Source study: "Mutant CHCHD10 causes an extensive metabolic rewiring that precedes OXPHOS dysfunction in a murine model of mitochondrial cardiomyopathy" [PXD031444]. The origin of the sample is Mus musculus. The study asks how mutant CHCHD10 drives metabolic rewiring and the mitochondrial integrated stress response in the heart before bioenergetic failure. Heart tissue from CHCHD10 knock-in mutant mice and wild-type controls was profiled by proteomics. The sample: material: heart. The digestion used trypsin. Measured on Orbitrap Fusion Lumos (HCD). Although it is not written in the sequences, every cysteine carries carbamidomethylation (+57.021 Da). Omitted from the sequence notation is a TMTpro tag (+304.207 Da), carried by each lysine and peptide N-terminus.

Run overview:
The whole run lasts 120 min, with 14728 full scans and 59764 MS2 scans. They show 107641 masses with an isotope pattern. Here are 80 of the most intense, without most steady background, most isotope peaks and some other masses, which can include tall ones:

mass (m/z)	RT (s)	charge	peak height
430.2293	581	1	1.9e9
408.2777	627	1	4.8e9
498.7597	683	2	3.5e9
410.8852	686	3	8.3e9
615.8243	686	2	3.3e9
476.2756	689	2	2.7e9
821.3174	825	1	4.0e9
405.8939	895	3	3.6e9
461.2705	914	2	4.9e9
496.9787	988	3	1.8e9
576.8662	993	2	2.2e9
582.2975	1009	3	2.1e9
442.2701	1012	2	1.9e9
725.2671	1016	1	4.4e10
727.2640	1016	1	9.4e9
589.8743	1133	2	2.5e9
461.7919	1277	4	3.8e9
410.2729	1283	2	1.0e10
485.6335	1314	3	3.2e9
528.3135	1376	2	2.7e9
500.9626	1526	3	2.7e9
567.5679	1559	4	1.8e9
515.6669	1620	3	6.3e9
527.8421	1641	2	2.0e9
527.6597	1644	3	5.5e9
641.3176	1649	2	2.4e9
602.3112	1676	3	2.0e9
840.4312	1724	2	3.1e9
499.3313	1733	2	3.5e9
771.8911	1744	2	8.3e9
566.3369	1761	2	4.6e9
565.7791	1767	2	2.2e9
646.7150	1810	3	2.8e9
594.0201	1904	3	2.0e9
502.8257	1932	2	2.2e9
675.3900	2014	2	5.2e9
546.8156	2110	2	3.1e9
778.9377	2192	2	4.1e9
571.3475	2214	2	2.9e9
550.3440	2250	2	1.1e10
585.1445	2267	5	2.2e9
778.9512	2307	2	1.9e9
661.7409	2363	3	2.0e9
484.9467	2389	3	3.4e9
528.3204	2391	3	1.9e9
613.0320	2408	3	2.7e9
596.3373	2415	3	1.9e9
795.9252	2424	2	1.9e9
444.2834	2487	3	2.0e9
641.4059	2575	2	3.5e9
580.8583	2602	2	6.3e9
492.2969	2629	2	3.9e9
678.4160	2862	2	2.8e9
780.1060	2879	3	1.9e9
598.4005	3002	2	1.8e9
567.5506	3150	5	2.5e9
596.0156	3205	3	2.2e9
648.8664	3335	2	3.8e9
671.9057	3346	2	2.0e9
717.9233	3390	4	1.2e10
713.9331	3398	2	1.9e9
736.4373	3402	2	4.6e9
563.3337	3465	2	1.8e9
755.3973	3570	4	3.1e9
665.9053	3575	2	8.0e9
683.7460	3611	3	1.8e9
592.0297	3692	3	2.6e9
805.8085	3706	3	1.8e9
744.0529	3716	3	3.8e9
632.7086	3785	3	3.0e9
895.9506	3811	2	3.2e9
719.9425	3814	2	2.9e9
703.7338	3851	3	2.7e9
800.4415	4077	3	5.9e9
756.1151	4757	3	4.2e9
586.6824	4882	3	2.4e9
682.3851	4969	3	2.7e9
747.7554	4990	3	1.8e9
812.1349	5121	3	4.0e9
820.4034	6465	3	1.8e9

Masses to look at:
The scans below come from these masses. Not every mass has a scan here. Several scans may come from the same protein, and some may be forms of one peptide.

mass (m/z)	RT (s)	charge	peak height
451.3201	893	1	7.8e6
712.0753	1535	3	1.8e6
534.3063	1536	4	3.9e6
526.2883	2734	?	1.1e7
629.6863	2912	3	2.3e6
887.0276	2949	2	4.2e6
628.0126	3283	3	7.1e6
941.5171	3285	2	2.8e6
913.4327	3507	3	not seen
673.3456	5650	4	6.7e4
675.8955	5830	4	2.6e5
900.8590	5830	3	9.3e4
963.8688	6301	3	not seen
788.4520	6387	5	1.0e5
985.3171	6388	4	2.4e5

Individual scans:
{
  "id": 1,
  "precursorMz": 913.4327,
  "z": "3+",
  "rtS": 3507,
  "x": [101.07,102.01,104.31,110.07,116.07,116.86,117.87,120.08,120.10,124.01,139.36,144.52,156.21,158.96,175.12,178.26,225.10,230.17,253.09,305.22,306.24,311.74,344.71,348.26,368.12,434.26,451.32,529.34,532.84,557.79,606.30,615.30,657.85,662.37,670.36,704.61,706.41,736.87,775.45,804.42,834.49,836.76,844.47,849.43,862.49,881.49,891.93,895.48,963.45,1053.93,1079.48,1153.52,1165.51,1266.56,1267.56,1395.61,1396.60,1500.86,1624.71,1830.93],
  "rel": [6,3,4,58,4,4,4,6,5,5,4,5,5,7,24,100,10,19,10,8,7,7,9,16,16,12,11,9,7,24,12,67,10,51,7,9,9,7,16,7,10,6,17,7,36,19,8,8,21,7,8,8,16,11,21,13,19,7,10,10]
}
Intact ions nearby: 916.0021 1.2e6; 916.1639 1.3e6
Identified fragments: b8 2+ at 615.30, immonium H at 110.07, b3 at 662.37, b5 at 862.49, y1 at 175.12, b7 2+ at 557.79, y10 iso1 at 1267.56, y7 at 963.45, y11 iso1 at 1396.60, b5-H2O at 844.47, y9 at 1165.51, internal HDD at 368.12, b4 at 775.45, y11 at 1395.61, b1 at 434.26, b8-H2O 2+ at 606.30, y10 at 1266.56, a5 at 834.49, internal HD at 253.09, internal SH at 225.10, y4 at 529.34, tag ion at 305.22, immonium Q at 101.07
Leading candidate: ELDLSHDDIETSDCCNLQLR selected as M+1 [secure]
Source protein: CD180 antigen (Cd180, Q62192)

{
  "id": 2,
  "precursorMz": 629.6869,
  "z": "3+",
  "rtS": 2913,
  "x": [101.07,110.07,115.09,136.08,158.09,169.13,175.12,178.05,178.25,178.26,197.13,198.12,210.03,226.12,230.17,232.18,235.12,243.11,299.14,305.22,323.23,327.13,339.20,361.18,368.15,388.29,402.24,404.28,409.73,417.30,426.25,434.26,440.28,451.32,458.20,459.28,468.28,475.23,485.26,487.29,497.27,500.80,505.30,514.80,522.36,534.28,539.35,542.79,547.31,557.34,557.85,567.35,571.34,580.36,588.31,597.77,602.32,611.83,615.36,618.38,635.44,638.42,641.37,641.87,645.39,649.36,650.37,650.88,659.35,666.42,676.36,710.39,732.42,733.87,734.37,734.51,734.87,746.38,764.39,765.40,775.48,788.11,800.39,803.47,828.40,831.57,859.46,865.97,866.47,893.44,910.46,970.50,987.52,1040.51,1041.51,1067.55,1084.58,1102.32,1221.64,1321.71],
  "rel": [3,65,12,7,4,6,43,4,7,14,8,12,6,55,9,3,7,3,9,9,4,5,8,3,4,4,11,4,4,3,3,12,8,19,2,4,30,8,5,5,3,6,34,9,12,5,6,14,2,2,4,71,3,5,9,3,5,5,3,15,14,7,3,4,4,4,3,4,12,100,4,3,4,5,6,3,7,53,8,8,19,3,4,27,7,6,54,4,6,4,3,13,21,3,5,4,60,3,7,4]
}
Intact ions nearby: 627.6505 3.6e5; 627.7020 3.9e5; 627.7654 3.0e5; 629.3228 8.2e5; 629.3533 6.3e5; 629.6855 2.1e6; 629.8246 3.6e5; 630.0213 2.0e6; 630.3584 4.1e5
Identified fragments: b3 at 666.42, b2 at 567.35, immonium H at 110.07, y10 at 1084.58, internal PQ at 226.12, y8 at 859.46, y7 at 746.38, y1 at 175.12, b1 at 468.28, b4 at 803.47, y9 at 987.52, a4 at 775.48, y10 2+ at 542.79, y9-NH3 at 970.50, internal PQ-CO at 198.12, y6 at 659.35, b4 2+ at 402.24, tag ion at 305.22, y5 at 588.31, b6 2+ at 514.80, internal PQI at 339.20, y4 at 475.23, a1 at 440.28, y11 at 1221.64, a3 at 638.42, immonium Y at 136.08, internal HP at 235.12, a2 at 539.35, y10-NH3 2+ at 534.28, y9-H2O 2+ at 485.26, y11-H2O 2+ at 602.32, y1-NH3 at 158.09, b9 2+ iso1 at 650.88, y10-NH3 at 1067.55, b9-H2O 2+ iso1 at 641.87, b7 2+ at 571.34, immonium Q at 101.07, y3 at 361.18, internal PQISA at 497.27, b9 2+ at 650.37, b9-H2O 2+ at 641.37, y13 2+ at 710.39, y4-NH3 at 458.20
Leading candidate: YVVHPQISALNADR [secure]
Source protein: Large ribosomal subunit protein mL65 (Mrps30, Q9D0G0)

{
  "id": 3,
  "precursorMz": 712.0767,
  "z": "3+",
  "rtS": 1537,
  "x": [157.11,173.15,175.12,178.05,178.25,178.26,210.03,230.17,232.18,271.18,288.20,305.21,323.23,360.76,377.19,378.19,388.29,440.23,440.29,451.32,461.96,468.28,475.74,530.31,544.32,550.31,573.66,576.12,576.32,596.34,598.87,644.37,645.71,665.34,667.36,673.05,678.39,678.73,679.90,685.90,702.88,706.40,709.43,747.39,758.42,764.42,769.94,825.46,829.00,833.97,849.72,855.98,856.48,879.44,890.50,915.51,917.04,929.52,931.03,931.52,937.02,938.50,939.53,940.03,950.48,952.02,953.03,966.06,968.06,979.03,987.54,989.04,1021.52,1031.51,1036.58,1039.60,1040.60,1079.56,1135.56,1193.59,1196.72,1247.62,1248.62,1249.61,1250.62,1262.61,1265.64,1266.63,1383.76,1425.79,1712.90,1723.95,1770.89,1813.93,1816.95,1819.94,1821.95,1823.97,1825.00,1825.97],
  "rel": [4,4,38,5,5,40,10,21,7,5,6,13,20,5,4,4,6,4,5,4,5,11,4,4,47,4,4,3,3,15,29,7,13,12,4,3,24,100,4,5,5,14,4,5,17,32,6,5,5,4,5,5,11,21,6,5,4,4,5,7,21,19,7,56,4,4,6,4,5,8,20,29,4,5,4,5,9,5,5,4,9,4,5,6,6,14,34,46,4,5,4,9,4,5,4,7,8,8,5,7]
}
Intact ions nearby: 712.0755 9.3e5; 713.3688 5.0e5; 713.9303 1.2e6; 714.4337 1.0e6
Identified fragments: y1 at 175.12, y6 at 764.42, y7 2+ at 598.87, b5 at 938.50, b2 at 596.34, p-NH3 3+ at 706.40, tag ion at 305.21, b1 at 468.28, y7 at 1196.72, y2 at 288.20, y10 2+ at 769.94, b10-NH3 2+ at 915.51, b6 2+ at 685.90, y2-NH3 at 271.18, y11-NH3 2+ at 825.46, y9 at 1425.79, y6-NH3 at 747.39, a1 at 440.29, y4 at 530.31, y11 2+ at 833.97, y1-H2O at 157.11, b3 at 709.43, y5 at 667.36
Leading candidate: YQINDKPHNQIR [secure]
Source protein: Large ribosomal subunit protein mL65 (Mrps30, Q9D0G0)

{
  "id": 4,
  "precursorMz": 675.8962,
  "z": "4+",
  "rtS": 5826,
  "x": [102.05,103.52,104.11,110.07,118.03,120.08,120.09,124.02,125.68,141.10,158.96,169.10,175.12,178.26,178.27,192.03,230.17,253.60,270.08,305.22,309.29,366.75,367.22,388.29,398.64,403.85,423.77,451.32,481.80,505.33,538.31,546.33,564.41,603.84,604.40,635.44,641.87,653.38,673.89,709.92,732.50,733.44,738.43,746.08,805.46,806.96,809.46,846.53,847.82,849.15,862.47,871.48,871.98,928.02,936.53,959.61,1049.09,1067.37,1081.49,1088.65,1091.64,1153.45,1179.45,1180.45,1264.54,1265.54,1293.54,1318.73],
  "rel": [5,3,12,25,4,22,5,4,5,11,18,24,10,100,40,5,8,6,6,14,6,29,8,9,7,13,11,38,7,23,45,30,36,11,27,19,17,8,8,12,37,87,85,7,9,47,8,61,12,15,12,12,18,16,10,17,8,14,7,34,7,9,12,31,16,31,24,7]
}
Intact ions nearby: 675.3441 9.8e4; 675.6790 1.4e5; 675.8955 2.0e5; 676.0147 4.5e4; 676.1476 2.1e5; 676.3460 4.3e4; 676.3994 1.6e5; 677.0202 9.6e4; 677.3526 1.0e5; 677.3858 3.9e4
Identified fragments: b4 at 733.44, y10 2+ at 738.43, b5 at 846.53, y11 2+ at 806.96, y11 3+ at 538.31, b7 at 1088.65, y6 2+ at 546.33, b3 at 604.40, immonium H at 110.07, b2 at 505.33, y12 2+ iso1 at 871.98, b6 at 959.61, b9 2+ at 641.87, y13 2+ at 928.02, tag ion at 305.22, y9 2+ at 709.92, y12-H2O 2+ at 862.47, y12 2+ at 871.48, y7 2+ at 603.84, y1 at 175.12, b12 2+ at 805.46, y15 2+ at 1049.09, y8 2+ at 653.38, y5 2+ at 481.80, y6 at 1091.64, immonium E at 102.05
Leading candidate: SLVEIIEHGLVDEQQKVR [secure]
Source protein: Splicing factor 3B subunit 1 (Sf3b1, Q99NB9)

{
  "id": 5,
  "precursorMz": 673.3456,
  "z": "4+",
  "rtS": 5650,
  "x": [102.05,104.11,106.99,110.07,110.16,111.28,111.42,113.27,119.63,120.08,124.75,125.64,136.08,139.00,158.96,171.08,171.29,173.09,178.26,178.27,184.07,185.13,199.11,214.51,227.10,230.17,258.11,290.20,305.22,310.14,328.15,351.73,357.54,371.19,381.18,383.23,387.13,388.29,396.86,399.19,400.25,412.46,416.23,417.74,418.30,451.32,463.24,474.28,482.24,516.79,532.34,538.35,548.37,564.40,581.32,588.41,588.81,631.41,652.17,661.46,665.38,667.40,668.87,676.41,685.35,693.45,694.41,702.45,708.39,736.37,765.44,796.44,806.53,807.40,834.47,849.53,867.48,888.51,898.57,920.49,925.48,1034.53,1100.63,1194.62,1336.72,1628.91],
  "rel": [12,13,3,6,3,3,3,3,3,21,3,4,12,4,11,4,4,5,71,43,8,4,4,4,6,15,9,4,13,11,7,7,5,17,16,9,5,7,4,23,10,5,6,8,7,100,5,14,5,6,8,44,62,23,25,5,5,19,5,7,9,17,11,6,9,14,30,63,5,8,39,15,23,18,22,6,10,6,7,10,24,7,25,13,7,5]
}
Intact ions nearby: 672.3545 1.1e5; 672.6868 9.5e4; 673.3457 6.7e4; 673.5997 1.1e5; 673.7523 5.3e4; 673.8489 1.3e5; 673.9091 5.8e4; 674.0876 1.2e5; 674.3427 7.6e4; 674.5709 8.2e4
Identified fragments: y1 at 451.32, y2 at 538.35, b4 at 765.44, b3 at 694.41, b2 at 581.32, b5 at 925.48, internal PETA at 399.19, immonium F at 120.08, y3 at 667.40, y4 at 796.44, tag ion at 305.22, y8 at 1194.62, immonium E at 102.05, internal PET-H2O at 310.14, y5 at 867.48, b9 at 1336.72, internal PET at 328.15, y8-H2O 2+ at 588.81, internal CPE at 387.13
Leading candidate: FELACLANLCPETAEESK [secure]
Source protein: DNA-directed RNA polymerase II subunit RPB4 (Polr2d, Q9D7M8)
Further peaks fit a co-eluting peptide: LNVAPVSDIIEIK [z=3] - b2 at 532.34, y2 at 564.40, b3 at 631.41, y3 at 693.45, b4 at 702.45, y4 at 806.53, b6 at 898.57, b8 at 1100.63

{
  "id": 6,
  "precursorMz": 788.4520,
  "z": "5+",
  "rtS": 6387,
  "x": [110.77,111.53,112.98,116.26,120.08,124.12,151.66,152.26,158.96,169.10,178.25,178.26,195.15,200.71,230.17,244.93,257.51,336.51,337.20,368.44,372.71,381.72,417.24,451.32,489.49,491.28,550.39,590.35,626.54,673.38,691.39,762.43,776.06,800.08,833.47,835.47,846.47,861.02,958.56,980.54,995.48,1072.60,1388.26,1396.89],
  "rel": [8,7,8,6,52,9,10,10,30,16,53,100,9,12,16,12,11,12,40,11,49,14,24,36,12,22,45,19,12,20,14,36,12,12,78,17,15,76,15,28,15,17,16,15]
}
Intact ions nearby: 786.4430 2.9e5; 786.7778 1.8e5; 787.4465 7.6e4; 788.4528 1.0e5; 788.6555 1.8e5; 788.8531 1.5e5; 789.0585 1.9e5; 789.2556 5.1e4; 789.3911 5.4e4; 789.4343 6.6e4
Identified fragments: b6 at 833.47, y10 2+ at 861.02, immonium F at 120.08, y2 at 550.39, b5 at 762.43, y1 at 451.32, b7 at 980.54, b2 at 491.28, b4-H2O at 673.38, b3 at 590.35, internal PA at 169.10, b4 at 691.39
Leading candidate: ADVTAAFPALGTDQISELIPGKEELNVVK [probable]
Source protein: Eukaryotic translation initiation factor 2D (Eif2d, Q61211)

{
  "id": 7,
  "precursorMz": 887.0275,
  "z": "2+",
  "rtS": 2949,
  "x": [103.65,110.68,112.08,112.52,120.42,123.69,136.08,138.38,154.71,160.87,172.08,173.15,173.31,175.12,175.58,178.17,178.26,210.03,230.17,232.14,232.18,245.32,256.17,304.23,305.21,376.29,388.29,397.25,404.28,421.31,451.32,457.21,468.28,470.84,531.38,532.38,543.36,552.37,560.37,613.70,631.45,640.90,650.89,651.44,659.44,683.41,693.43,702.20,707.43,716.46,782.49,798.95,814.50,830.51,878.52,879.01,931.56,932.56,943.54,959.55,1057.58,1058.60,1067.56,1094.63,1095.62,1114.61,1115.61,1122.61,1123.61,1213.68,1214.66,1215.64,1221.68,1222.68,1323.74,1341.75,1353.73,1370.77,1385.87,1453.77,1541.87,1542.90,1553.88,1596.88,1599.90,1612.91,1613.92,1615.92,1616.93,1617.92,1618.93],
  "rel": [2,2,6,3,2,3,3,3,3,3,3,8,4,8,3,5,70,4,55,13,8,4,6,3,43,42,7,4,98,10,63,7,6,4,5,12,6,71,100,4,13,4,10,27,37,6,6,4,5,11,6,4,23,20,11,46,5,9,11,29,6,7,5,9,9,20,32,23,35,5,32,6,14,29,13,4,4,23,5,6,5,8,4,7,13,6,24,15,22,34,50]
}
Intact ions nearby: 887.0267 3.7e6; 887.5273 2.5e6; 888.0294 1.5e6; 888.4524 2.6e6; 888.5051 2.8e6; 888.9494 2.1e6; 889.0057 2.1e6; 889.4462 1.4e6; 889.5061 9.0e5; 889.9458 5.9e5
Identified fragments: b2 at 560.37, b1 at 404.28, y2 at 552.37, y1 at 451.32, tag ion at 305.21, a1 at 376.29, b3 at 659.44, b6 at 959.55, y3 at 651.44, y4 at 814.50, b7 at 1122.61, y7 at 1114.61, b5 at 830.51, b8 at 1221.68, a3 at 631.45, a2 at 532.38, b4 at 716.46, y5 at 943.54, p-NH3 2+ at 878.52, a7 at 1094.63, b2-NH3 at 543.36, y6 at 1057.58, y8 at 1213.68, a6 at 931.56, immonium Y at 136.08
Leading candidate: VRVGNEYVTK [secure]
Source protein: Myosin-7B (Myh7b, A2AQP0)

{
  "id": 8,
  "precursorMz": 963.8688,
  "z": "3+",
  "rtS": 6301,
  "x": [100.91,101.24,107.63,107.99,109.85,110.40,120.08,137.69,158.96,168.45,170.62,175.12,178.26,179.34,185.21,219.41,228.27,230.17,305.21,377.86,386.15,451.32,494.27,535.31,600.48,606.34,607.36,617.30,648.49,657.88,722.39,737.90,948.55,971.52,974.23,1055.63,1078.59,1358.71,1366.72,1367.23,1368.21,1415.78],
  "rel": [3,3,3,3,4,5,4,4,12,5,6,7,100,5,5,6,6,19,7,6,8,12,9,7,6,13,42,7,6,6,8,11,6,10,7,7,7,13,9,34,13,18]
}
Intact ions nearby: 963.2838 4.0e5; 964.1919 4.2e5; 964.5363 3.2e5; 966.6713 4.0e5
Identified fragments: y5 at 607.36, y12 at 1415.78, b3 at 606.34, b7 2+ at 737.90, b11 2+ at 971.52, y4 at 494.27, y6 at 722.39, internal CPQ at 386.15, tag ion at 305.21, y1 at 175.12, b2 at 535.31, y8 at 948.55, b6 2+ at 657.88, immonium F at 120.08
Leading candidate: TEAFKECPQLELLDLAFTR [probable]
Source protein: CD180 antigen (Cd180, Q62192)

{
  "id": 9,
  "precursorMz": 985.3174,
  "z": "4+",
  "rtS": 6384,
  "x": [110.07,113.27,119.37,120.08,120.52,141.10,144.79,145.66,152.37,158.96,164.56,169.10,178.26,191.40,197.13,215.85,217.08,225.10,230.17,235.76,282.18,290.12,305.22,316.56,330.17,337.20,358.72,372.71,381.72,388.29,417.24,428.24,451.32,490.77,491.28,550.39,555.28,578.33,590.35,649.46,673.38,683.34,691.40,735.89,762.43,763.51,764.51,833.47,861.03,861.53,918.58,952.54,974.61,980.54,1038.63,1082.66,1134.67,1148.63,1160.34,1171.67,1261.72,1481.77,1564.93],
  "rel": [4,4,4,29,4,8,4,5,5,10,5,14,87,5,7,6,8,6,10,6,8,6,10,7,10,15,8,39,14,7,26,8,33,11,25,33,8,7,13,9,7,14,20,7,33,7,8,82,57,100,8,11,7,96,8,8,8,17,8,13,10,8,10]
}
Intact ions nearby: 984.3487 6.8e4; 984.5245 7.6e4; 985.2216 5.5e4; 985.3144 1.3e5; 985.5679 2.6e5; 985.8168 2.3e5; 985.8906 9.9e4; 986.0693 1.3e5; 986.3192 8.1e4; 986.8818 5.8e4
The same neutral mass as scan 6, at another charge and at about the same time. Shared peaks include scan 6's b3, b4, b5, b6, b7, y1, y2 and y10 2+.
Identified fragments: y10 2+ iso1 at 861.53, b7 at 980.54, b6 at 833.47, y10 2+ at 861.03, b5 at 762.43, y1 at 451.32, y2 at 550.39, immonium F at 120.08, b2 at 491.28, b4 at 691.40, b9 at 1148.63, internal PA at 169.10, b3 at 590.35, a7 at 952.54, tag ion at 305.22, internal ISE at 330.17, b10 at 1261.72, y3 at 649.46, y7 at 1134.67, internal PALGTD at 555.28, internal PA-CO at 141.10, internal PAL at 282.18, internal TD at 217.08, y13 2+ at 1038.63, y4 at 763.51, b4-H2O at 673.38
Leading candidate: ADVTAAFPALGTDQISELIPGKEELNVVK [secure]
Source protein: Eukaryotic translation initiation factor 2D (Eif2d, Q61211)

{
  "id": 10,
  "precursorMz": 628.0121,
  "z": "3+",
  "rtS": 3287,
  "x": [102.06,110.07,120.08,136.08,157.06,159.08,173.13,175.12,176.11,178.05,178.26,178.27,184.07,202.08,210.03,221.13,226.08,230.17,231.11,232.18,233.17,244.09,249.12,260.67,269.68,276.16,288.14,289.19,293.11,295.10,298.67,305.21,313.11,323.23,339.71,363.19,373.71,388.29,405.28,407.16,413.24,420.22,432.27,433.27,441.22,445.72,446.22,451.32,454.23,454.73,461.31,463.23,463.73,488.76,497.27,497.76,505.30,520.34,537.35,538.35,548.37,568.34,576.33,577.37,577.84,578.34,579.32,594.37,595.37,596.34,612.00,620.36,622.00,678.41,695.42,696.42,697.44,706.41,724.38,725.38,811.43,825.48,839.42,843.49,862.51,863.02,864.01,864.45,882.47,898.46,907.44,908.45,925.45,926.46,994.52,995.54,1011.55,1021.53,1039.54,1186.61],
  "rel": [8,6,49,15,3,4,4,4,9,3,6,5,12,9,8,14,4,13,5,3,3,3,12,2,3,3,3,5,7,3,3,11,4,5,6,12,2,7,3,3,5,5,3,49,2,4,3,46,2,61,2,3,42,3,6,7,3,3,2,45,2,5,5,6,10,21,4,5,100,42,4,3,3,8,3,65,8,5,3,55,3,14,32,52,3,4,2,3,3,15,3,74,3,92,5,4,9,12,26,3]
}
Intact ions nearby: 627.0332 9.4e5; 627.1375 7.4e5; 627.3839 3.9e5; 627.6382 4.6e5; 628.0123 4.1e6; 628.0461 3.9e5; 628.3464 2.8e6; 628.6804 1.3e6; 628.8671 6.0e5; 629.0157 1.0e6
Identified fragments: y3 at 595.37, b5 at 926.46, b5-H2O at 908.45, y4 at 696.42, b3 at 725.38, y5 at 843.49, b1 at 433.27, immonium F at 120.08, y1 at 451.32, y2 at 538.35, b2 at 596.34, b4 at 839.42, b6 at 1039.54, a5 at 898.46, immonium Y at 136.08, internal FT-CO at 221.13, y5-H2O at 825.48, internal FT at 249.12, internal NS-H2O at 184.07, b6-H2O at 1021.53, tag ion at 305.21, a6 at 1011.55, internal NS at 202.08, y4-H2O at 678.41, immonium E at 102.06, internal YE at 293.11, y3-H2O at 577.37, y4-H2O 2+ at 339.71, y5-H2O 2+ at 413.24, y3-H2O 2+ at 289.19, internal FT-H2O at 231.11, a2 at 568.34, internal EN-H2O at 226.08, b2-NH3 at 579.32, internal TG at 159.08, internal EN at 244.09, a4 at 811.43, b7 at 1186.61, internal YEN at 407.16, y2-H2O at 520.34, p-H2O 3+ at 622.00, y2 2+ at 269.68, a1 at 405.28, y2-H2O 2+ at 260.67
Leading candidate: QYENSIFTGSK [secure]
Source protein: Large ribosomal subunit protein mL65 (Mrps30, Q9D0G0)

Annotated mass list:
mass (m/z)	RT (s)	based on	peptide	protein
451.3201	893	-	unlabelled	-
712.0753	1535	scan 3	YQINDKPHNQIR	Mrps30
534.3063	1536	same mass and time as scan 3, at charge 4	YQINDKPHNQIR	Mrps30
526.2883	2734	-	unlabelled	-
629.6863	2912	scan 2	YVVHPQISALNADR	Mrps30
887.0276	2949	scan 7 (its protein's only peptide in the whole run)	VRVGNEYVTK	Myh7b (rests on one peptide)
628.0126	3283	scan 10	QYENSIFTGSK	Mrps30
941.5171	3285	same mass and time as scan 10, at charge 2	QYENSIFTGSK	Mrps30
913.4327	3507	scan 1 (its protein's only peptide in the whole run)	ELDLSHDDIETSDCCNLQLR selected as M+1	Cd180 (rests on one peptide)
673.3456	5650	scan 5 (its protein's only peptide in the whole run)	FELACLANLCPETAEESK	Polr2d (rests on one peptide)
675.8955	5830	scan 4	SLVEIIEHGLVDEQQKVR	Sf3b1
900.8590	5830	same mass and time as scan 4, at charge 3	SLVEIIEHGLVDEQQKVR	Sf3b1
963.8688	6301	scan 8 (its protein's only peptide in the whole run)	TEAFKECPQLELLDLAFTR	Cd180 (rests on one peptide)
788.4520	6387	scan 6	ADVTAAFPALGTDQISELIPGKEELNVVK	Eif2d
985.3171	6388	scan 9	ADVTAAFPALGTDQISELIPGKEELNVVK	Eif2d

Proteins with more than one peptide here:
- Scans 1 and 8: 2 peptides of CD180 antigen (Cd180, Q62192). These scans cover residues 374-393 and 413-431 of its 661 residues.
- Scans 2, 3 and 10: 3 peptides of Large ribosomal subunit protein mL65 (Mrps30, Q9D0G0). These scans cover residues 91-104, 225-236 and 271-281 of its 442 residues.